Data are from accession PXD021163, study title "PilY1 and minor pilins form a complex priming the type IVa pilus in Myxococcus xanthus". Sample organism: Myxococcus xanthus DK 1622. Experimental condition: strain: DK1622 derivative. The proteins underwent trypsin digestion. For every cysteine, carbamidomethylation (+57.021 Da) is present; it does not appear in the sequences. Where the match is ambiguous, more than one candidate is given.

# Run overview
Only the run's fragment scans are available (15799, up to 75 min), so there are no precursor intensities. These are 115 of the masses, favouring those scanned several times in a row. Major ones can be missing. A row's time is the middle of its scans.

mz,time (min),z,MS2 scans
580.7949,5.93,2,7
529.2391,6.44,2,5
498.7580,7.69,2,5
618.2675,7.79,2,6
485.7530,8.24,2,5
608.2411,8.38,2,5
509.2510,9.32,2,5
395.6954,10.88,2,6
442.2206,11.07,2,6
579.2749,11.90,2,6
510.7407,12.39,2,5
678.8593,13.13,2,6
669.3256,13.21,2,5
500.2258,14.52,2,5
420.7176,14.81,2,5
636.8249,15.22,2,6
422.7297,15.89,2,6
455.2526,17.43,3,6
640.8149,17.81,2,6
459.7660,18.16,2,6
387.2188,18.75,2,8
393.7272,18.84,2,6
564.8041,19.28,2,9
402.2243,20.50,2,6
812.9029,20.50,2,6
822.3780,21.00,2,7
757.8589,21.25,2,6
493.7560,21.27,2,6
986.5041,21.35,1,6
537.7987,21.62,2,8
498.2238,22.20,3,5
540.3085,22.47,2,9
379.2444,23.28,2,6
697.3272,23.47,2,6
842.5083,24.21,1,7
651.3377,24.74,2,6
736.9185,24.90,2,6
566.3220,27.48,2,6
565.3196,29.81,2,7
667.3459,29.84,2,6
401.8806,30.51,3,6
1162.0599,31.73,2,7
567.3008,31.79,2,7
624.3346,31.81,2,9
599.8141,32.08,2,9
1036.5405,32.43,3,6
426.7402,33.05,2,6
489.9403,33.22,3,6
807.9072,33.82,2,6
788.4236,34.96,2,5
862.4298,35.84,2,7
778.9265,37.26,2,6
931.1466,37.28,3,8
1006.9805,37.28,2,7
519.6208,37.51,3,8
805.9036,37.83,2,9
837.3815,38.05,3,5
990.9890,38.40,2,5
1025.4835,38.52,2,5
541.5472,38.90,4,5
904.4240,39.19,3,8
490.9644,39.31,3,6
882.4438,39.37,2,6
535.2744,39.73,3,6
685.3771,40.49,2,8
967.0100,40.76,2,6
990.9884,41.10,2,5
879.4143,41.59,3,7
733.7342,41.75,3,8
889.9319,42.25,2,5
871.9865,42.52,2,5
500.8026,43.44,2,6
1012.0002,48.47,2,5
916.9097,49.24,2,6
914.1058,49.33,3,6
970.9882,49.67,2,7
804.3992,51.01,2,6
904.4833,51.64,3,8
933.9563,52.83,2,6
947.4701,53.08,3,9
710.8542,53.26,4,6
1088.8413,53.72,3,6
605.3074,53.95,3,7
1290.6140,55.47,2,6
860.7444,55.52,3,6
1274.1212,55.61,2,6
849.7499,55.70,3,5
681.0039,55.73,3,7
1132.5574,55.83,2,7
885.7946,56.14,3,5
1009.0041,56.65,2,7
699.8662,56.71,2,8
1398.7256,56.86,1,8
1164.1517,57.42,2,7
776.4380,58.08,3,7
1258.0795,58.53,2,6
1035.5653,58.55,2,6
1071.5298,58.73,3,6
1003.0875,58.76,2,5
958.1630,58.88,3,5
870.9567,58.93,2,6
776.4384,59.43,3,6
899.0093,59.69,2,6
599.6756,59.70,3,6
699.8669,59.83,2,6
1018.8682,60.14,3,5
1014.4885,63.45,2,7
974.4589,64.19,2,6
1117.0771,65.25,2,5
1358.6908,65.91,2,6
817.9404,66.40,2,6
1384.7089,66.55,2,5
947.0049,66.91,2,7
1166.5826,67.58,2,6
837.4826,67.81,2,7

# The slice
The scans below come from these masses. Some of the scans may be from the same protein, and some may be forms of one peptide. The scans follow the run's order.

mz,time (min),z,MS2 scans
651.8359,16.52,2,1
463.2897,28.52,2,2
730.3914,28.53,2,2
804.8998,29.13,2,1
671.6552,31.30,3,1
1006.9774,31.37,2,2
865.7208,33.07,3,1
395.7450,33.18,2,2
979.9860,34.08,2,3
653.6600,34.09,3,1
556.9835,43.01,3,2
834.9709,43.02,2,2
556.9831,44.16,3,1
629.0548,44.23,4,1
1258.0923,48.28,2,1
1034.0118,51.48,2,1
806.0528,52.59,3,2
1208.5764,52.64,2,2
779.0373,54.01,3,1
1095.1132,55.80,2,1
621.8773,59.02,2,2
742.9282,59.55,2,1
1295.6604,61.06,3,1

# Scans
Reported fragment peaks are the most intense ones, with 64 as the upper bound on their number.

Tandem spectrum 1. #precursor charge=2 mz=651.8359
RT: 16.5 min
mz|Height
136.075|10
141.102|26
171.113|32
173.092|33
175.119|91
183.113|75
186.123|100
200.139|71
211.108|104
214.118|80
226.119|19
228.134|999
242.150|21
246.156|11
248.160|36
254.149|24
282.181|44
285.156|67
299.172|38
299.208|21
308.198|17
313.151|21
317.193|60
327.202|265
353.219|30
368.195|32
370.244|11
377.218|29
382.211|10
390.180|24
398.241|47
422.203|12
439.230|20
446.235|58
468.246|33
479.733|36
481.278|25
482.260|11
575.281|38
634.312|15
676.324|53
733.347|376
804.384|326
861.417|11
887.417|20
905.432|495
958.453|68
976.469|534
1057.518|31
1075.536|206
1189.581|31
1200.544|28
Likeliest peptide: INVATAGTEEAAR [50%]; LNVATAGTEEAAR [50%]
These differ only by I and L, which have the same mass.
Assigned peaks under the best match:
| m/z | ion |
|---|---|
| 171.113 | internal-VA |
| 173.092 | internal-AT |
| 175.119 | y1 |
| 186.123 | internal-NV-CO |
| 200.139 | a2 |
| 211.108 | b2-NH3 |
| 214.118 | internal-NV |
| 228.134 | b2 |
| 246.156 | y2 |
| 285.156 | internal-NVA |
| 299.208 | a3 |
| 317.193 | y3 |
| 327.202 | b3 |
| 370.244 | a4 |
| 398.241 | b4 |
| 446.235 | y4 |
| 479.733 | y10-H2O++ |
| 481.278 | b5-H2O |
| 482.260 | b5-NH3 |
| 575.281 | y5 |
| 676.324 | y6 |
| 733.347 | y7 |
| 804.384 | y8 |
| 887.417 | y9-H2O |
| 905.432 | y9 |
| 958.453 | y10-H2O |
| 976.469 | y10 |
| 1057.518 | b11 |
| 1075.536 | y11 |
| 1189.581 | y12 |

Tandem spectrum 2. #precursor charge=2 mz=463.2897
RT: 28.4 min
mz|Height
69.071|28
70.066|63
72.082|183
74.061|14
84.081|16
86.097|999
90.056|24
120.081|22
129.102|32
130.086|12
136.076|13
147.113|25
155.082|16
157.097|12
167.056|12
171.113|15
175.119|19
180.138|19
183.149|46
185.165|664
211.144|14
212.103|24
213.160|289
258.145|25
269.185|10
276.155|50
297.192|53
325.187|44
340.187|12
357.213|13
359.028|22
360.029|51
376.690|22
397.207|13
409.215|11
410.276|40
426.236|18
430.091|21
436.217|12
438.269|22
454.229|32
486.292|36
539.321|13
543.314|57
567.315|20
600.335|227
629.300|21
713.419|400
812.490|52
Likeliest peptide: IVIGGPIEK [99%]
Assigned peaks:
| m/z | ion |
|---|---|
| 70.066 | imm. P |
| 72.082 | imm. V |
| 84.081 | imm. K-NH3 |
| 86.097 | imm. L/I |
| 129.102 | y1-H2O |
| 130.086 | y1-NH3 |
| 147.113 | y1 |
| 155.082 | internal-GP |
| 171.113 | internal-IG |
| 183.149 | internal-PI-CO |
| 185.165 | a2 |
| 211.144 | internal-PI |
| 212.103 | internal-GGP |
| 213.160 | b2 |
| 258.145 | y2-H2O |
| 276.155 | y2 |
| 325.187 | internal-IGGP |
| 340.187 | internal-PIE |
| 357.213 | y7++ |
| 397.207 | internal-GPIE |
| 486.292 | y4 |
| 543.314 | y5 |
| 600.335 | y6 |
| 713.419 | y7 |
| 812.490 | y8 |

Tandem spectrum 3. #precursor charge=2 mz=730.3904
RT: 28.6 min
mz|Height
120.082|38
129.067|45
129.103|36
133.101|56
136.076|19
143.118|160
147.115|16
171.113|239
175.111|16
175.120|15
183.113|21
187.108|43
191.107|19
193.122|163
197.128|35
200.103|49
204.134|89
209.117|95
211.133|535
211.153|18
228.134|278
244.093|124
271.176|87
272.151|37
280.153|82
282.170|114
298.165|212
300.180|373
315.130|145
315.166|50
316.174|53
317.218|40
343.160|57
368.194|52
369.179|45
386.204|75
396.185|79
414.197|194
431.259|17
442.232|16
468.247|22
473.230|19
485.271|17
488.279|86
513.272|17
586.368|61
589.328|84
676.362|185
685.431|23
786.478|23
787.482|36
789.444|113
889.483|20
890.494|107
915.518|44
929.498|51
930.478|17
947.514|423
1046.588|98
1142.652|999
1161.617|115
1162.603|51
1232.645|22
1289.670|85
Likeliest peptide: VAGADVGTLSTGNLGK [99%]
Assigned peaks:
| m/z | ion |
|---|---|
| 129.103 | y1-H2O |
| 143.118 | a2 |
| 147.115 | y1 |
| 171.113 | b2 |
| 187.108 | y2-NH3 |
| 200.103 | internal-AGA |
| 204.134 | y2 |
| 228.134 | b3 |
| 244.093 | internal-GAD |
| 315.130 | internal-AGAD |
| 317.218 | y3 |
| 343.160 | internal-GADV |
| 386.204 | a5 |
| 396.185 | b5-H2O |
| 414.197 | b5 |
| 431.259 | y4 |
| 485.271 | a6 |
| 488.279 | y5 |
| 513.272 | b6 |
| 589.328 | y6 |
| 676.362 | y7 |
| 789.444 | y8 |
| 890.494 | y9 |
| 929.498 | y10-H2O |
| 930.478 | y10-NH3 |
| 947.514 | y10 |
| 1046.588 | y11 |
| 1161.617 | y12 |
| 1232.645 | y13 |
| 1289.670 | y14 |

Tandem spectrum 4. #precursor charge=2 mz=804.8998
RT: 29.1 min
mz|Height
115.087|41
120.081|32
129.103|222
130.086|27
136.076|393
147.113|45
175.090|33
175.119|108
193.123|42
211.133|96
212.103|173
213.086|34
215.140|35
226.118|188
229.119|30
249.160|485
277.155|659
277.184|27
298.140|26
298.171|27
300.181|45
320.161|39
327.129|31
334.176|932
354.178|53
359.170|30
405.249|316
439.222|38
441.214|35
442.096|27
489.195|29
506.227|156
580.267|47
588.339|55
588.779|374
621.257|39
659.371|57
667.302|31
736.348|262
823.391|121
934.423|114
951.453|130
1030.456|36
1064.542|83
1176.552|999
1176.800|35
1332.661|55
Likeliest peptide: YLGVPQQSPEAYEK [99%]
Assigned peaks:
| m/z | ion |
|---|---|
| 129.103 | y1-H2O |
| 130.086 | y1-NH3 |
| 136.076 | imm. Y |
| 147.113 | y1 |
| 226.118 | internal-PQ |
| 249.160 | a2 |
| 277.155 | b2 |
| 298.140 | internal-PEA |
| 334.176 | b3 |
| 354.178 | internal-PQQ |
| 439.222 | y3 |
| 580.267 | y10-NH3++ |
| 588.779 | y10++ |
| 667.302 | internal-PQQSPE |
| 736.348 | y6 |
| 823.391 | y7 |
| 934.423 | y8-NH3 |
| 951.453 | y8 |
| 1176.552 | y10 |
| 1332.661 | y12 |

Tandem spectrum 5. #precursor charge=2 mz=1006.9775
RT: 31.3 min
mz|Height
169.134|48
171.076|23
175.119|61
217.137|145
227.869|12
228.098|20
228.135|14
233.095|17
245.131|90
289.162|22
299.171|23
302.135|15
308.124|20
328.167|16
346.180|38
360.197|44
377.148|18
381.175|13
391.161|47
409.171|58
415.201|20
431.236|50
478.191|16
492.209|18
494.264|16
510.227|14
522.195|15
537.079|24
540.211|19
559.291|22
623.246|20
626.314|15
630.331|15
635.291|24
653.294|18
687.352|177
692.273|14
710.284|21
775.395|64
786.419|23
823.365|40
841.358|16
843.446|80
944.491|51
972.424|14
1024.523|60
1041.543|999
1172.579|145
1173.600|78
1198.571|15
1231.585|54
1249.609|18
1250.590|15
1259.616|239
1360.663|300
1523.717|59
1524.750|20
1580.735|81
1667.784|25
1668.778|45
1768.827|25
Likeliest peptide: IMTSGYTSMPTGVGAQAANR [99%]
Assigned peaks:
| m/z | ion |
|---|---|
| 175.119 | y1 |
| 217.137 | a2 |
| 228.135 | internal-VGA |
| 233.095 | internal-MT |
| 245.131 | b2 |
| 289.162 | y2 |
| 308.124 | internal-SGY |
| 328.167 | b3-H2O |
| 346.180 | b3 |
| 360.197 | y3 |
| 377.148 | internal-MTSG |
| 409.171 | internal-TSGY |
| 415.201 | b4-H2O |
| 431.236 | y4 |
| 559.291 | y5 |
| 630.331 | y6 |
| 635.291 | b6-H2O |
| 653.294 | b6 |
| 687.352 | y7 |
| 786.419 | y8 |
| 823.365 | b8-H2O |
| 843.446 | y9 |
| 944.491 | y10 |
| 972.424 | b9 |
| 1024.523 | y11-NH3 |
| 1041.543 | y11 |
| 1172.579 | y12 |
| 1259.616 | y13 |
| 1360.663 | y14 |
| 1523.717 | y15 |
| 1580.735 | y16 |
| 1667.784 | y17 |
| 1668.778 | y17 isotope |
| 1768.827 | y18 |

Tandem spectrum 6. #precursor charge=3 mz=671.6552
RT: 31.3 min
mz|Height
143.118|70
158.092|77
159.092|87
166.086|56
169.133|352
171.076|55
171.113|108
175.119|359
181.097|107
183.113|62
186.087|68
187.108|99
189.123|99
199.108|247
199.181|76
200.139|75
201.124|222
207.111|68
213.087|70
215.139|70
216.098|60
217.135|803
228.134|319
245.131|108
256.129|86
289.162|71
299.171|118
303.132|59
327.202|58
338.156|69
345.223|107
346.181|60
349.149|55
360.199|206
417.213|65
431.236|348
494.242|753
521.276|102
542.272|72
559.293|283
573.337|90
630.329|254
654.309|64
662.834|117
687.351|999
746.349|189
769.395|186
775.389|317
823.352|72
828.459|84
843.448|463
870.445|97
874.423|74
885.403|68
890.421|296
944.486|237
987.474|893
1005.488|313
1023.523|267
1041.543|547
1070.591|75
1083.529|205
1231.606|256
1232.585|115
The same neutral mass as scan 5, at another charge and at about the same time. The peaks in common include scan 5's y3, y4, y5, y6, y7, y9, y10 and y11.
Likeliest peptide: IMTSGYTSMPTGVGAQAANR [99%]
Assigned peaks:
| m/z | ion |
|---|---|
| 158.092 | y1-NH3 |
| 171.113 | internal-PT-CO |
| 175.119 | y1 |
| 181.097 | internal-PT-H2O |
| 186.087 | internal-AN |
| 199.108 | internal-PT |
| 217.135 | a2 |
| 228.134 | internal-VGA |
| 245.131 | b2 |
| 256.129 | internal-PTG |
| 289.162 | y2 |
| 346.181 | b3 |
| 360.199 | y3 |
| 431.236 | y4 |
| 521.276 | y11++ |
| 542.272 | y5-NH3 |
| 559.293 | y5 |
| 630.329 | y6 |
| 687.351 | y7 |
| 769.395 | y8-NH3 |
| 823.352 | b8-H2O |
| 843.448 | y9 |
| 944.486 | y10 |
| 1023.523 | y11-H2O |
| 1041.543 | y11 |

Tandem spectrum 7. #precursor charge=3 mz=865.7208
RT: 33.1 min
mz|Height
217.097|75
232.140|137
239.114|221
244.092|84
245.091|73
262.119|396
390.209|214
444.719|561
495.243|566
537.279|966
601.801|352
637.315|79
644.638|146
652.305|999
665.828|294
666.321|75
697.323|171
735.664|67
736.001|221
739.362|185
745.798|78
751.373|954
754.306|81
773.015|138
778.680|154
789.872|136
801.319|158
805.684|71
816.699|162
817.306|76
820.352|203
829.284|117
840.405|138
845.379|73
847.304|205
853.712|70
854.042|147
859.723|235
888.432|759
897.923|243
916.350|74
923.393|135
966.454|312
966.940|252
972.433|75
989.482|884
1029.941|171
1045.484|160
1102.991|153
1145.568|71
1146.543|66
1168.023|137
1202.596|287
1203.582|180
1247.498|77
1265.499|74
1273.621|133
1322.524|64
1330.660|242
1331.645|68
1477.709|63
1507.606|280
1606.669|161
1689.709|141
Likeliest peptide: FNEDGTHDTTFGAGGVTHVDFGTGR [99%]
Assigned peaks:
| m/z | ion |
|---|---|
| 232.140 | y2 |
| 239.114 | internal-TH |
| 244.092 | internal-NE |
| 245.091 | b2-NH3 |
| 262.119 | b2 |
| 390.209 | y4 |
| 444.719 | y8++ |
| 495.243 | y9++ |
| 537.279 | y5 |
| 601.801 | y12++ |
| 637.315 | y13++ |
| 652.305 | y6 |
| 665.828 | y14++ |
| 735.664 | y22+++ |
| 739.362 | y15++ |
| 745.798 | b15-NH3++ |
| 751.373 | y7 |
| 754.306 | b15++ |
| 778.680 | y23+++ |
| 801.319 | b7 |
| 816.699 | y24+++ |
| 840.405 | y17++ |
| 859.723 | precursor-H2O+++ |
| 888.432 | y8 |
| 897.923 | y18++ |
| 916.350 | b8 |
| 966.454 | y19++ |
| 972.433 | b19++ |
| 989.482 | y9 |
| 1029.941 | b20++ |
| 1045.484 | y21++ |
| 1102.991 | y22++ |
| 1145.568 | y11 |
| 1202.596 | y12 |
| 1247.498 | b11-H2O |
| 1265.499 | b11 |
| 1273.621 | y13 |
| 1322.524 | b12 |
| 1330.660 | y14 |
| 1477.709 | y15 |
| 1507.606 | b15 |
| 1606.669 | b16 |
| 1689.709 | b17-H2O |

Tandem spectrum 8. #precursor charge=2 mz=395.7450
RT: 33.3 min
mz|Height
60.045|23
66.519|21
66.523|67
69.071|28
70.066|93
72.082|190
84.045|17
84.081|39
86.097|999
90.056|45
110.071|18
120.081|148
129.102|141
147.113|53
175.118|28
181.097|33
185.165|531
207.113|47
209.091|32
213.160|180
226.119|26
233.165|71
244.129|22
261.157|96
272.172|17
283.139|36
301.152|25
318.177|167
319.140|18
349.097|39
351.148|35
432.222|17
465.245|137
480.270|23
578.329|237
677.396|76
Likeliest peptide: IVLFGNK [99%]
Assigned peaks:
| m/z | ion |
|---|---|
| 72.082 | imm. V |
| 84.081 | imm. K-NH3 |
| 86.097 | imm. L/I |
| 120.081 | imm. F |
| 129.102 | y1-H2O |
| 147.113 | y1 |
| 185.165 | a2 |
| 213.160 | b2 |
| 244.129 | y2-NH3 |
| 261.157 | y2 |
| 301.152 | y3-NH3 |
| 318.177 | y3 |
| 319.140 | internal-FGN |
| 432.222 | internal-LFGN |
| 465.245 | y4 |
| 578.329 | y5 |
| 677.396 | y6 |

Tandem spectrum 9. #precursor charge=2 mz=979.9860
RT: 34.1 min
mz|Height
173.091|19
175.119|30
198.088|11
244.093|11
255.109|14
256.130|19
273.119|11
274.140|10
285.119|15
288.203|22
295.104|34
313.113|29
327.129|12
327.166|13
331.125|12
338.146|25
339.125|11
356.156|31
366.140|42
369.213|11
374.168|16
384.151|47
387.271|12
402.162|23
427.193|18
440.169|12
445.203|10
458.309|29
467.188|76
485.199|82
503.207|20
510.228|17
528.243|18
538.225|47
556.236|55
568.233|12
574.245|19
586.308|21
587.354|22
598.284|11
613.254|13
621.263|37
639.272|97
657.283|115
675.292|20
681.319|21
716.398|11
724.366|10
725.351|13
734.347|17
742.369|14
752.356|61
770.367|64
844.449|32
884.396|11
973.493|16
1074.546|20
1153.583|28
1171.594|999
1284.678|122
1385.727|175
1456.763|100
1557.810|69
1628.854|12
Likeliest peptide: EGGSATATIPTEQEEAVLR [99%]
Assigned peaks:
| m/z | ion |
|---|---|
| 173.091 | internal-AT |
| 175.119 | y1 |
| 244.093 | b3 |
| 256.130 | internal-TAT-H2O |
| 273.119 | internal-GGSA |
| 274.140 | internal-TAT |
| 288.203 | y2 |
| 313.113 | b4-H2O |
| 331.125 | b4 |
| 374.168 | a5 |
| 384.151 | b5-H2O |
| 387.271 | y3 |
| 402.162 | b5 |
| 458.309 | y4 |
| 485.199 | b6-H2O |
| 503.207 | b6 |
| 556.236 | b7-H2O |
| 574.245 | b7 |
| 587.354 | y5 |
| 657.283 | b8-H2O |
| 675.292 | b8 |
| 716.398 | y6 |
| 770.367 | b9-H2O |
| 844.449 | y7 |
| 973.493 | y8 |
| 1074.546 | y9 |
| 1153.583 | y10-H2O |
| 1171.594 | y10 |
| 1284.678 | y11 |
| 1385.727 | y12 |
| 1456.763 | y13 |
| 1557.810 | y14 |
| 1628.854 | y15 |

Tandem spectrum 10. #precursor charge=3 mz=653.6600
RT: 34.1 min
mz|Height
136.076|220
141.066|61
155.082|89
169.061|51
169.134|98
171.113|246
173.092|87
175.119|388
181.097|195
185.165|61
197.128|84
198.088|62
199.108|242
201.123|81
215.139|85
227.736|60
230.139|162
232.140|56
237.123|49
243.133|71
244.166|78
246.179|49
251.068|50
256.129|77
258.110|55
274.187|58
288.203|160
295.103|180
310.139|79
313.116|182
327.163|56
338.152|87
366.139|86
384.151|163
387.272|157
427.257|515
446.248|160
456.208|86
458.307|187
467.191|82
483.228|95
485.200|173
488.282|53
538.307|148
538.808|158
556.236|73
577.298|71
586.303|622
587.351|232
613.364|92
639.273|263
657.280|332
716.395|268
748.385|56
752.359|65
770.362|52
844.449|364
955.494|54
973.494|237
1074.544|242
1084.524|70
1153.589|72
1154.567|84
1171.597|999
Same neutral mass as scan 9, at another charge and at about the same time. The peaks in common include scan 9's y3, y4, y5, y6, y7, y8, y9 and y10.
Likeliest peptide: EGGSATATIPTEQEEAVLR [99%]
Assigned peaks:
| m/z | ion |
|---|---|
| 155.082 | internal-AT-H2O |
| 169.061 | b2-H2O |
| 171.113 | internal-AV |
| 173.092 | internal-AT |
| 175.119 | y1 |
| 181.097 | internal-PT-H2O |
| 197.128 | internal-TI-H2O |
| 199.108 | internal-PT |
| 215.139 | internal-TI |
| 258.110 | internal-EQ |
| 288.203 | y2 |
| 313.116 | b4-H2O |
| 384.151 | b5-H2O |
| 387.272 | y3 |
| 456.208 | internal-PTEQ |
| 458.307 | y4 |
| 485.200 | b6-H2O |
| 556.236 | b7-H2O |
| 577.298 | y10-H2O++ |
| 586.303 | y10++ |
| 587.351 | y5 |
| 657.280 | b8-H2O |
| 716.395 | y6 |
| 770.362 | b9-H2O |
| 844.449 | y7 |
| 955.494 | y8-H2O |
| 973.494 | y8 |
| 1074.544 | y9 |
| 1153.589 | y10-H2O |
| 1154.567 | y10-NH3 |
| 1171.597 | y10 |

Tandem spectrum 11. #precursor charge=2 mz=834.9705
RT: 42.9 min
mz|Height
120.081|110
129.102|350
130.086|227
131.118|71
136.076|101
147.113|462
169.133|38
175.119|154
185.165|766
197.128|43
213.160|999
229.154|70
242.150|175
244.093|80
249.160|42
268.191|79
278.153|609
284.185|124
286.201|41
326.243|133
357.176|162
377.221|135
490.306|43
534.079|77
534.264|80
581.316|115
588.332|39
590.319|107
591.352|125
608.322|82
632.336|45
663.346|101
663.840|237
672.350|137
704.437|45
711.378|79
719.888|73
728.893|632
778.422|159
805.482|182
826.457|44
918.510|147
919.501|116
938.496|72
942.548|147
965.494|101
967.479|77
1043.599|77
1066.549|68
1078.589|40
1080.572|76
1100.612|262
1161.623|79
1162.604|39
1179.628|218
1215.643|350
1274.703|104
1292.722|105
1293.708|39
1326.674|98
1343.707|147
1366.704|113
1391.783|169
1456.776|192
Likeliest peptide: IVLQDGTHTITLVMK [99%]
Assigned peaks:
| m/z | ion |
|---|---|
| 129.102 | y1-H2O |
| 130.086 | y1-NH3 |
| 147.113 | y1 |
| 185.165 | a2 |
| 213.160 | b2 |
| 242.150 | internal-LQ |
| 244.093 | internal-QD |
| 278.153 | y2 |
| 326.243 | b3 |
| 357.176 | internal-LQD |
| 377.221 | y3 |
| 490.306 | y4 |
| 581.316 | b11-H2O++ |
| 590.319 | b11++ |
| 591.352 | y5 |
| 608.322 | y11++ |
| 663.346 | y12-H2O++ |
| 663.840 | y12-NH3++ |
| 672.350 | y12++ |
| 704.437 | y6 |
| 719.888 | y13-H2O++ |
| 728.893 | y13++ |
| 778.422 | y14++ |
| 805.482 | y7 |
| 826.457 | precursor-NH3++ |
| 942.548 | y8 |
| 965.494 | b9 |
| 1043.599 | y9 |
| 1078.589 | b10 |
| 1100.612 | y10 |
| 1161.623 | b11-H2O |
| 1162.604 | b11-NH3 |
| 1179.628 | b11 |
| 1215.643 | y11 |
| 1274.703 | b12-H2O |
| 1292.722 | b12 |
| 1326.674 | y12-NH3 |
| 1343.707 | y12 |
| 1391.783 | b13 |
| 1456.776 | y13 |

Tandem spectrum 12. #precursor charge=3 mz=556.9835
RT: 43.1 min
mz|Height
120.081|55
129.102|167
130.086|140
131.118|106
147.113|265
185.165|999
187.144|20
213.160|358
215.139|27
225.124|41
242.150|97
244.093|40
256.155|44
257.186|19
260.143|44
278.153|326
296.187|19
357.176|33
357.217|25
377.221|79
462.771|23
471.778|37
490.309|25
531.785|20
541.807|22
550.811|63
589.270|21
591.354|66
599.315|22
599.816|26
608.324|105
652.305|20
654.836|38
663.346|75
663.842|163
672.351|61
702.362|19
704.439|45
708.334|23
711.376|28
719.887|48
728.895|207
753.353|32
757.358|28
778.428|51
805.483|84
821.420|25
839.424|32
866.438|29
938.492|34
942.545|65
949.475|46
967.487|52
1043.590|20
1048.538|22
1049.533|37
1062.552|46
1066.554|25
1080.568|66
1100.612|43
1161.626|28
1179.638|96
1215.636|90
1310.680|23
Same neutral mass as scan 11, in a different charge state and at about the same time. The peaks in common include that scan's y8, y9, y10, y11, y11++, y12++, y13++ and y14++.
Likeliest peptide: IVLQDGTHTITLVMK [99%]
Assigned peaks:
| m/z | ion |
|---|---|
| 129.102 | y1-H2O |
| 130.086 | y1-NH3 |
| 147.113 | y1 |
| 185.165 | a2 |
| 187.144 | internal-TI-CO |
| 213.160 | b2 |
| 215.139 | internal-TI |
| 242.150 | internal-LQ |
| 244.093 | internal-QD |
| 260.143 | y2-H2O |
| 278.153 | y2 |
| 357.176 | internal-LQD |
| 377.221 | y3 |
| 462.771 | y8-H2O++ |
| 471.778 | y8++ |
| 490.309 | y4 |
| 541.807 | y10-H2O++ |
| 550.811 | y10++ |
| 591.354 | y5 |
| 599.315 | y11-H2O++ |
| 599.816 | y11-NH3++ |
| 608.324 | y11++ |
| 663.346 | y12-H2O++ |
| 663.842 | y12-NH3++ |
| 672.351 | y12++ |
| 704.439 | y6 |
| 719.887 | y13-H2O++ |
| 728.895 | y13++ |
| 778.428 | y14++ |
| 805.483 | y7 |
| 942.545 | y8 |
| 1043.590 | y9 |
| 1100.612 | y10 |
| 1161.626 | b11-H2O |
| 1179.638 | b11 |
| 1215.636 | y11 |

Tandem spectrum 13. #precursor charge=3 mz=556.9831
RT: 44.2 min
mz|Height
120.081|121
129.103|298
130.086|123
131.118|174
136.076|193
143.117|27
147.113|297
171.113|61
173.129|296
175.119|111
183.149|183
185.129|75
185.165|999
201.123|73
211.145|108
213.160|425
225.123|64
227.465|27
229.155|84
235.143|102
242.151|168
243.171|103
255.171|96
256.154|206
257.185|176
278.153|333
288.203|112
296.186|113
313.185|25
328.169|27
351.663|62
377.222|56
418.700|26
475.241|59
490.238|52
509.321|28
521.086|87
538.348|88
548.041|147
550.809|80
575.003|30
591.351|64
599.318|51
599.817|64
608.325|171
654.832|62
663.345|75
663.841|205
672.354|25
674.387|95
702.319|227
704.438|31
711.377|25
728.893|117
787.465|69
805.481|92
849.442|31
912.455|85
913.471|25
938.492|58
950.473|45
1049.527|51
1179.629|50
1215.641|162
Same neutral mass as scan 11, at another charge. Shared peaks include that scan's y3, y5, y6, y7, y11, y11++, y12++ and y13++.
Likeliest peptide: IVLQDGTHTITLVMK [99%]
Assigned peaks:
| m/z | ion |
|---|---|
| 129.103 | y1-H2O |
| 130.086 | y1-NH3 |
| 147.113 | y1 |
| 185.165 | a2 |
| 213.160 | b2 |
| 242.151 | internal-LQ |
| 278.153 | y2 |
| 377.222 | y3 |
| 550.809 | y10++ |
| 591.351 | y5 |
| 599.318 | y11-H2O++ |
| 599.817 | y11-NH3++ |
| 608.325 | y11++ |
| 663.345 | y12-H2O++ |
| 663.841 | y12-NH3++ |
| 672.354 | y12++ |
| 704.438 | y6 |
| 728.893 | y13++ |
| 805.481 | y7 |
| 1179.629 | b11 |
| 1215.641 | y11 |

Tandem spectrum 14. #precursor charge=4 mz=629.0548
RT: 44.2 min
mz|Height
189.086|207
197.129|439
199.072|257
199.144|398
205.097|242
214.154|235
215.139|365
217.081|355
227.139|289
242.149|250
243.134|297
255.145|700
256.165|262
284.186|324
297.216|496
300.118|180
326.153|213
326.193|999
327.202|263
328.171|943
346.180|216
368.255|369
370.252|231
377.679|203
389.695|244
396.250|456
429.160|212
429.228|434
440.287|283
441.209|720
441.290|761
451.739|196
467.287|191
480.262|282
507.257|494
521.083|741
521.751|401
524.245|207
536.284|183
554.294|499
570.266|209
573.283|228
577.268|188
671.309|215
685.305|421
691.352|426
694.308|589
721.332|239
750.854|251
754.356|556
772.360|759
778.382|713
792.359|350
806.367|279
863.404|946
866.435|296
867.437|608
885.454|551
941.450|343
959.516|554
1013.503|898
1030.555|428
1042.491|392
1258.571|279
Likeliest peptide: FGIDHTTIQIESETYSHLGEVH [99%]
Assigned peaks:
| m/z | ion |
|---|---|
| 189.086 | internal-ES-CO |
| 197.129 | internal-TI-H2O |
| 199.072 | internal-ES-H2O |
| 205.097 | b2 |
| 214.154 | internal-IQ-CO |
| 215.139 | internal-TI |
| 217.081 | internal-ES |
| 242.149 | internal-IQ |
| 243.134 | internal-IE |
| 255.145 | y2 |
| 346.180 | y6++ |
| 377.679 | b7-H2O++ |
| 389.695 | y7++ |
| 441.209 | y4 |
| 507.257 | b9++ |
| 521.751 | y9++ |
| 536.284 | y5-H2O |
| 554.294 | y5 |
| 570.266 | b5 |
| 577.268 | y10-H2O++ |
| 671.309 | b6 |
| 685.305 | y12-H2O++ |
| 691.352 | y6 |
| 694.308 | y12++ |
| 750.854 | y13++ |
| 754.356 | b7-H2O |
| 772.360 | b7 |
| 778.382 | y7 |
| 806.367 | y14-NH3++ |
| 867.437 | b8-H2O |
| 885.454 | b8 |
| 941.450 | y8 |
| 1013.503 | b9 |
| 1042.491 | y9 |
| 1258.571 | y11 |

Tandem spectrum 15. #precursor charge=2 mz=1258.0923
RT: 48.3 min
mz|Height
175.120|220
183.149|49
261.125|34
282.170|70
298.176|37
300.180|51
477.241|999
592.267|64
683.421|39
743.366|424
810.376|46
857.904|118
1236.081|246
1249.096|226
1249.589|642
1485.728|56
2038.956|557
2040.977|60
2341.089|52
Likeliest peptide: ATPISTTENDRFWSVAFDSTNR [90%]
Assigned peaks:
| m/z | ion |
|---|---|
| 175.120 | y1 |
| 298.176 | internal-PIS |
| 477.241 | y4 |
| 592.267 | y5 |
| 743.366 | y12++ |
| 810.376 | y7 |
| 857.904 | y14++ |
| 1249.096 | precursor-H2O++ |
| 1249.589 | precursor-NH3++ |
| 1485.728 | y12 |
| 2038.956 | b18 |
| 2341.089 | b21 |

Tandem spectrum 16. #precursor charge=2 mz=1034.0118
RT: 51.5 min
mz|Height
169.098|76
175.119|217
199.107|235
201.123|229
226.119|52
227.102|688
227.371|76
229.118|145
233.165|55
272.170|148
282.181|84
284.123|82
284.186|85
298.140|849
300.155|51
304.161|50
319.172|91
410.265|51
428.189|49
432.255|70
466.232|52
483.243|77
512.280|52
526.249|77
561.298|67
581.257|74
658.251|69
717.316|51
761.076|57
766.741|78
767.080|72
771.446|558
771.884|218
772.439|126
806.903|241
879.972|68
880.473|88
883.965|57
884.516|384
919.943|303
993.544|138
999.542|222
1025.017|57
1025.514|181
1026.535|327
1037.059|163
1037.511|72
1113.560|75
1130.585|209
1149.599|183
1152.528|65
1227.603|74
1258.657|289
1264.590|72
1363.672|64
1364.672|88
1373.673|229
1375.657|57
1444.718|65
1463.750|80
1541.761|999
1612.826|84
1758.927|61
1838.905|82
Likeliest peptide: VEPEAPADQMDLPLELSGR [90%]
Assigned peaks:
| m/z | ion |
|---|---|
| 169.098 | internal-AP |
| 175.119 | y1 |
| 199.107 | internal-EP-CO |
| 201.123 | a2 |
| 227.102 | internal-EP |
| 229.118 | b2 |
| 284.123 | internal-PAD |
| 298.140 | internal-PEA |
| 319.172 | y3 |
| 432.255 | y4 |
| 466.232 | internal-PEAPA |
| 526.249 | b5 |
| 561.298 | y5 |
| 581.257 | internal-PEAPAD |
| 658.251 | internal-PADQMD |
| 771.446 | y7 |
| 806.903 | y15++ |
| 884.516 | y8 |
| 919.943 | y17++ |
| 999.542 | y9 |
| 1025.017 | precursor-H2O++ |
| 1113.560 | y10-NH3 |
| 1130.585 | y10 |
| 1258.657 | y11 |
| 1373.673 | y12 |
| 1444.718 | y13 |
| 1541.761 | y14 |
| 1838.905 | y17 |

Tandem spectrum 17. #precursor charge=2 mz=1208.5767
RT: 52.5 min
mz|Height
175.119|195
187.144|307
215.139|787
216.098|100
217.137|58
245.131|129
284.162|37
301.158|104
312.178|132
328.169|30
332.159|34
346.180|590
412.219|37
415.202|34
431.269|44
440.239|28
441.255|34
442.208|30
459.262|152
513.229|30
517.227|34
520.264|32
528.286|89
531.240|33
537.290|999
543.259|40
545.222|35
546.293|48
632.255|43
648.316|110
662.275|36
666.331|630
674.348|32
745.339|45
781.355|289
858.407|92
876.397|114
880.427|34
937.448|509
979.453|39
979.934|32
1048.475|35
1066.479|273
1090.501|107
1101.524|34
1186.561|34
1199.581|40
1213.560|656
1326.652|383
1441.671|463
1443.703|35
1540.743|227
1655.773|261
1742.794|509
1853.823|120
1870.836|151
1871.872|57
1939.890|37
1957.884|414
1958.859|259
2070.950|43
Likeliest peptide: TLMLSQSDVDIFEGVDEPGAHR [99%]
Assigned peaks:
| m/z | ion |
|---|---|
| 175.119 | y1 |
| 187.144 | a2 |
| 215.139 | b2 |
| 216.098 | internal-SQ |
| 217.137 | internal-LM-CO |
| 245.131 | internal-LM |
| 312.178 | y2 |
| 328.169 | b3-H2O |
| 346.180 | b3 |
| 431.269 | a4 |
| 440.239 | y4 |
| 441.255 | b4-H2O |
| 459.262 | b4 |
| 520.264 | y5-NH3 |
| 528.286 | b5-H2O |
| 537.290 | y5 |
| 546.293 | b5 |
| 648.316 | y6-H2O |
| 666.331 | y6 |
| 674.348 | b6 |
| 781.355 | y7 |
| 858.407 | b8-H2O |
| 876.397 | b8 |
| 880.427 | y8 |
| 937.448 | y9 |
| 979.453 | y18++ |
| 1048.475 | y10-H2O |
| 1066.479 | y10 |
| 1090.501 | b10 |
| 1101.524 | y20++ |
| 1186.561 | b11-NH3 |
| 1199.581 | precursor-H2O++ |
| 1213.560 | y11 |
| 1326.652 | y12 |
| 1441.671 | y13 |
| 1540.743 | y14 |
| 1655.773 | y15 |
| 1742.794 | y16 |
| 1853.823 | y17-NH3 |
| 1870.836 | y17 |
| 1939.890 | y18-H2O |
| 1957.884 | y18 |
| 2070.950 | y19 |

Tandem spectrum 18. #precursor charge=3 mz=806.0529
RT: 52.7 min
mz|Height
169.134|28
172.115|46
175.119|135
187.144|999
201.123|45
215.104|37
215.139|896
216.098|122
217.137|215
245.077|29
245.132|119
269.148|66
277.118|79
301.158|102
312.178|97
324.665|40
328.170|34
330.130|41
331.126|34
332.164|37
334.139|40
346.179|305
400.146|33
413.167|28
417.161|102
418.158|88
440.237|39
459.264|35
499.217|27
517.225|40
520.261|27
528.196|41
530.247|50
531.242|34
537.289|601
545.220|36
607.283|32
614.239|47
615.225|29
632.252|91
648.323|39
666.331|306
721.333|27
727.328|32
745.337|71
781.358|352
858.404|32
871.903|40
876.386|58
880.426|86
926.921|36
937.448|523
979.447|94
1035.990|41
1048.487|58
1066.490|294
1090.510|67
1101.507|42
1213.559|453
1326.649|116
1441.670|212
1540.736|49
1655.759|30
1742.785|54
The same neutral mass as scan 17, in a different charge state and at about the same time. The peaks in common include scan 17's y11, y12, y13, y14, y15, y16, y18++ and y20++.
Likeliest peptide: TLMLSQSDVDIFEGVDEPGAHR [99%]
Assigned peaks:
| m/z | ion |
|---|---|
| 175.119 | y1 |
| 187.144 | a2 |
| 201.123 | internal-LS |
| 215.104 | internal-DV |
| 215.139 | b2 |
| 216.098 | internal-SQ |
| 217.137 | internal-LM-CO |
| 245.077 | internal-DE |
| 245.132 | internal-LM |
| 269.148 | y5++ |
| 277.118 | internal-FE |
| 312.178 | y2 |
| 324.665 | y6-H2O++ |
| 328.170 | b3-H2O |
| 330.130 | internal-DVD |
| 331.126 | internal-QSD |
| 332.164 | internal-MLS |
| 334.139 | internal-FEG |
| 346.179 | b3 |
| 417.161 | internal-SDVD |
| 418.158 | internal-SQSD |
| 440.237 | y4 |
| 459.264 | b4 |
| 520.261 | y5-NH3 |
| 537.289 | y5 |
| 607.283 | y11++ |
| 648.323 | y6-H2O |
| 666.331 | y6 |
| 721.333 | y13++ |
| 781.358 | y7 |
| 858.404 | b8-H2O |
| 871.903 | y16++ |
| 880.426 | y8 |
| 926.921 | y17-H2O++ |
| 937.448 | y9 |
| 979.447 | y18++ |
| 1035.990 | y19++ |
| 1048.487 | y10-H2O |
| 1066.490 | y10 |
| 1090.510 | b10 |
| 1101.507 | y20++ |
| 1213.559 | y11 |
| 1326.649 | y12 |
| 1441.670 | y13 |
| 1540.736 | y14 |
| 1655.759 | y15 |
| 1742.785 | y16 |

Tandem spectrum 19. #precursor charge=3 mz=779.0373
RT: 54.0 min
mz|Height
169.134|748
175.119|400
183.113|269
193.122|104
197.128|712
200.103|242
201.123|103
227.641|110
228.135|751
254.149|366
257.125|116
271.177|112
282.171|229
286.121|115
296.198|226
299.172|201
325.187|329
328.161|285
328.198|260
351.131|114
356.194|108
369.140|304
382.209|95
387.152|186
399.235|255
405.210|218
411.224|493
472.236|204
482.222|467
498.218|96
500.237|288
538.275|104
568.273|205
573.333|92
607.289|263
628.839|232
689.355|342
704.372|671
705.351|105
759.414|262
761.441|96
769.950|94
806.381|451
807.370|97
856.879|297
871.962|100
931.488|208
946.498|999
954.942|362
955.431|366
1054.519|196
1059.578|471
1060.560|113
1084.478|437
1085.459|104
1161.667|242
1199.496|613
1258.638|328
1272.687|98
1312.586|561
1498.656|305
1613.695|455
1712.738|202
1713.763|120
Likeliest peptide: AGVAGAPVVDWLDYDTHYTER [99%]
Assigned peaks:
| m/z | ion |
|---|---|
| 175.119 | y1 |
| 200.103 | internal-AGA |
| 228.135 | b3 |
| 271.177 | a4 |
| 296.198 | internal-PVV |
| 299.172 | b4 |
| 325.187 | internal-GAPV |
| 328.198 | a5 |
| 356.194 | b5 |
| 405.210 | y3 |
| 411.224 | internal-PVVD |
| 568.273 | y4 |
| 806.381 | y6 |
| 856.879 | y13++ |
| 954.942 | y15++ |
| 1084.478 | y8 |
| 1199.496 | y9 |
| 1312.586 | y10 |
| 1498.656 | y11 |
| 1613.695 | y12 |

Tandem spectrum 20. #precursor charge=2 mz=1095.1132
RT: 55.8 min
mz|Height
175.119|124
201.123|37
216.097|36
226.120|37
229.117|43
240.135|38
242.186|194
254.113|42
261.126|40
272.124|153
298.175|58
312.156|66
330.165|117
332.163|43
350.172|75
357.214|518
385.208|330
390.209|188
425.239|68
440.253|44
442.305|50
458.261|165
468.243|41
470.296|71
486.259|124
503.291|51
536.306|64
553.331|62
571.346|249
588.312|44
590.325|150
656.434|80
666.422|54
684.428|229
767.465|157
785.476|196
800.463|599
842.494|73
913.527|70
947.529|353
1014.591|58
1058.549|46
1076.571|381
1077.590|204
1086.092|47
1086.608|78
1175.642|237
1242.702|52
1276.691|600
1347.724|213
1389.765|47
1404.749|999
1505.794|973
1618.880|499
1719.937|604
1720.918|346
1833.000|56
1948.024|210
Likeliest peptide: IKDITLTGATVEFPLSITNR [99%]
Assigned peaks:
| m/z | ion |
|---|---|
| 175.119 | y1 |
| 201.123 | internal-TV |
| 216.097 | internal-TN |
| 229.117 | internal-DI |
| 242.186 | b2 |
| 298.175 | internal-PLS |
| 312.156 | internal-DIT-H2O |
| 330.165 | internal-DIT |
| 357.214 | b3 |
| 390.209 | y3 |
| 442.305 | a4 |
| 458.261 | internal-KDIT |
| 470.296 | b4 |
| 503.291 | y4 |
| 553.331 | b5-H2O |
| 571.346 | b5 |
| 590.325 | y5 |
| 656.434 | a6 |
| 666.422 | b6-H2O |
| 684.428 | b6 |
| 767.465 | b7-H2O |
| 785.476 | b7 |
| 800.463 | y7 |
| 842.494 | b8 |
| 913.527 | b9 |
| 947.529 | y8 |
| 1014.591 | b10 |
| 1076.571 | y9 |
| 1086.608 | precursor-NH3++ |
| 1175.642 | y10 |
| 1242.702 | b12 |
| 1276.691 | y11 |
| 1347.724 | y12 |
| 1389.765 | b13 |
| 1404.749 | y13 |
| 1505.794 | y14 |
| 1618.880 | y15 |
| 1719.937 | y16 |
| 1833.000 | y17 |
| 1948.024 | y18 |

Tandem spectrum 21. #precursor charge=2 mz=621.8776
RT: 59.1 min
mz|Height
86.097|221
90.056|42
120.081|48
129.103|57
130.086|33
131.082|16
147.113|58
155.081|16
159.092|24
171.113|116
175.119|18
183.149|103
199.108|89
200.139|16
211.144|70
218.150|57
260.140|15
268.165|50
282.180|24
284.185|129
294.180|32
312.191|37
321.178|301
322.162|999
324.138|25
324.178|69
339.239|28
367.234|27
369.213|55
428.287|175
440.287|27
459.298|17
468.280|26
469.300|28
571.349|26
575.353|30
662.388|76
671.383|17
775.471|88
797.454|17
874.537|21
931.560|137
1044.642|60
Likeliest peptide: TPLGVLSFPLAK [70%]; TPIGVLSFPLAK [30%]
These differ only by I and L, which have the same mass.
Assigned peaks under the best match:
| m/z | ion |
|---|---|
| 86.097 | imm. L/I |
| 120.081 | imm. F |
| 129.103 | y1-H2O |
| 130.086 | y1-NH3 |
| 147.113 | y1 |
| 171.113 | a2 |
| 199.108 | b2 |
| 200.139 | y2-H2O |
| 218.150 | y2 |
| 268.165 | internal-PLG |
| 282.180 | internal-PLA |
| 294.180 | b3-H2O |
| 312.191 | b3 |
| 367.234 | internal-PLGV |
| 369.213 | b4 |
| 428.287 | y4 |
| 440.287 | a5 |
| 468.280 | b5 |
| 571.349 | y11++ |
| 575.353 | y5 |
| 662.388 | y6 |
| 775.471 | y7 |
| 797.454 | b8-H2O |
| 874.537 | y8 |
| 931.560 | y9 |
| 1044.642 | y10 |

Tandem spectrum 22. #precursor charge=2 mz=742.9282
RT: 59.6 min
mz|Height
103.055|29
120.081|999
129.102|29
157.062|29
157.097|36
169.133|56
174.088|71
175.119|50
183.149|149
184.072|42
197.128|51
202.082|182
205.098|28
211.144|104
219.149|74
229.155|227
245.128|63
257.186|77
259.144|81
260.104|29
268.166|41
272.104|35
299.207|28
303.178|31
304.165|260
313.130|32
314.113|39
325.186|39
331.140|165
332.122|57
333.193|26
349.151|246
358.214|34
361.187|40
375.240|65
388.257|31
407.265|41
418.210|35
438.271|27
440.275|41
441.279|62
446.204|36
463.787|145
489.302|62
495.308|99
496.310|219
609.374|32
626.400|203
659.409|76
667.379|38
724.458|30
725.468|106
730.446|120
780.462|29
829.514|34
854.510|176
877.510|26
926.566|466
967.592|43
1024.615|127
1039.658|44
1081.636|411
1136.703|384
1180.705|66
Likeliest peptide: NSFPLPVAGITGALK [99%]
Assigned peaks:
| m/z | ion |
|---|---|
| 120.081 | imm. F |
| 129.102 | y1-H2O |
| 169.133 | internal-PV-CO |
| 174.088 | a2 |
| 183.149 | internal-PL-CO |
| 184.072 | b2-H2O |
| 197.128 | internal-PV |
| 202.082 | b2 |
| 211.144 | internal-PL |
| 245.128 | internal-FP |
| 268.166 | internal-PVA |
| 325.186 | internal-PVAG |
| 331.140 | b3-H2O |
| 332.122 | b3-NH3 |
| 349.151 | b3 |
| 358.214 | internal-FPL |
| 388.257 | y4 |
| 407.265 | internal-PLPV |
| 418.210 | a4 |
| 438.271 | internal-PVAGI |
| 446.204 | b4 |
| 463.787 | y10++ |
| 489.302 | y5 |
| 659.409 | y7 |
| 730.446 | y8 |
| 829.514 | y9 |
| 926.566 | y10 |
| 1039.658 | y11 |
| 1136.703 | y12 |
Probable second peptide in the scan: VGFVGGIEVPLIQR (2+), giving b2 157.097, y1 175.119, y2 303.178, b3 304.165, y5 626.400, y6 725.468, y7 854.510, y8 967.592, y9 1024.615, y10 1081.636, y11 1180.705

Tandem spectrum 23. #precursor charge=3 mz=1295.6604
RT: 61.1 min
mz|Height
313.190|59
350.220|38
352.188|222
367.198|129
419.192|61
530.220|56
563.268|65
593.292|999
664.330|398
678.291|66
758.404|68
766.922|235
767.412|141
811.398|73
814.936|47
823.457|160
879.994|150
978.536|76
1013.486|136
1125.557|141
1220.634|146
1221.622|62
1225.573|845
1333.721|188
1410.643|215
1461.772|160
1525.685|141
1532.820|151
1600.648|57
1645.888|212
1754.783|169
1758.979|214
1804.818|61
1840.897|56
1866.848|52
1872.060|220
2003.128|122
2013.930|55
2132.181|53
Likeliest peptide: VLHVGSGSLGAQNIQALLLMQTQDGQPDTTFAPEGYK [99%]
Assigned peaks:
| m/z | ion |
|---|---|
| 313.190 | internal-IQA |
| 350.220 | b3 |
| 367.198 | y3 |
| 593.292 | y5 |
| 664.330 | y6 |
| 758.404 | b16-NH3++ |
| 766.922 | b16++ |
| 811.398 | y7 |
| 814.936 | b17-NH3++ |
| 823.457 | b17++ |
| 879.994 | b18++ |
| 978.536 | b11 |
| 1013.486 | y9 |
| 1220.634 | b13 |
| 1225.573 | y11 |
| 1333.721 | b14 |
| 1410.643 | y13 |
| 1461.772 | b15 |
| 1525.685 | y14 |
| 1532.820 | b16 |
| 1645.888 | b17 |
| 1754.783 | y16 |
| 1758.979 | b18 |
| 1872.060 | b19 |
| 2003.128 | b20 |

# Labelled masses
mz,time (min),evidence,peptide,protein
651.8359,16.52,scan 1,INVATAGTEEAAR (I or L uncertain),Conserved domain protein (Q1D2E4)
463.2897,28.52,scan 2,IVIGGPIEK,Conserved domain protein (Q1D2E4)
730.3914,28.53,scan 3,VAGADVGTLSTGNLGK,Late embryogenesis abundant-like protein (Q1CXC7)
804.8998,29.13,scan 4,YLGVPQQSPEAYEK,"Peptidase, S9B (Dipeptidyl peptidase IV) subfamily (Q1CZK0)"
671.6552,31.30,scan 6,IMTSGYTSMPTGVGAQAANR,Conserved domain protein (Q1D2E4)
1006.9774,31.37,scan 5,IMTSGYTSMPTGVGAQAANR,Conserved domain protein (Q1D2E4)
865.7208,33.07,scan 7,FNEDGTHDTTFGAGGVTHVDFGTGR,Conserved domain protein (Q1D2E4)
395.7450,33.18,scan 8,IVLFGNK,Conserved domain protein (Q1D2E4)
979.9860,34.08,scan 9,EGGSATATIPTEQEEAVLR,Lipoprotein (Q1DDE9)
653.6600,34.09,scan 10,EGGSATATIPTEQEEAVLR,Lipoprotein (Q1DDE9)
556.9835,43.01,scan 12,IVLQDGTHTITLVMK,Lipoprotein (Q1DDE9)
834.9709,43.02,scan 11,IVLQDGTHTITLVMK,Lipoprotein (Q1DDE9)
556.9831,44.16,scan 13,IVLQDGTHTITLVMK,Lipoprotein (Q1DDE9)
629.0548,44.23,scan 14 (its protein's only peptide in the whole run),FGIDHTTIQIESETYSHLGEVH,Cation efflux family protein (Q1D6Z4) (rests on one peptide)
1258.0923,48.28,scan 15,ATPISTTENDRFWSVAFDSTNR,Conserved domain protein (Q1D2E4)
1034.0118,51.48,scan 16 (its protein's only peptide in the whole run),VEPEAPADQMDLPLELSGR,Uncharacterized protein (Q1D002) (rests on one peptide)
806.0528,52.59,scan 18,TLMLSQSDVDIFEGVDEPGAHR,Lipoprotein (Q1DDE9)
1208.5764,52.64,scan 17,TLMLSQSDVDIFEGVDEPGAHR,Lipoprotein (Q1DDE9)
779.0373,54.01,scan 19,AGVAGAPVVDWLDYDTHYTER,"Peptidase, S9B (Dipeptidyl peptidase IV) subfamily (Q1CZK0)"
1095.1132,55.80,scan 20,IKDITLTGATVEFPLSITNR,Late embryogenesis abundant-like protein (Q1CXC7)
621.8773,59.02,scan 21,TPLGVLSFPLAK (I or L uncertain),Late embryogenesis abundant-like protein (Q1CXC7)
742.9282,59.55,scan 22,NSFPLPVAGITGALK,Late embryogenesis abundant-like protein (Q1CXC7)
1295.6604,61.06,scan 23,VLHVGSGSLGAQNIQALLLMQTQDGQPDTTFAPEGYK,Conserved domain protein (Q1D2E4)

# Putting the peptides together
- Scans 1, 2, 5, 6, 7, 8, 15 and 23: 7 peptides of Conserved domain protein (MXAN_5024, Q1D2E4). These scans cover residues 71-95, 113-119, 177-196, 308-344, 400-421, 462-474 and 484-492 of its 493 residues.
- Scans 3, 20, 21 and 22: 4 peptides of Late embryogenesis abundant-like protein (MXAN_6829, Q1CXC7). These scans cover residues 116-127 and 146-196 of its 256 residues.
- Scans 4 and 19: 2 peptides of Peptidase, S9B (Dipeptidyl peptidase IV) subfamily (MXAN_6038, Q1CZK0). These scans cover residues 621-655 of its 734 residues.
- Scans 9, 10, 11, 12, 13, 17 and 18: 3 peptides of Lipoprotein (MXAN_1063, Q1DDE9). These scans cover residues 53-74, 144-158 and 204-222 of its 270 residues.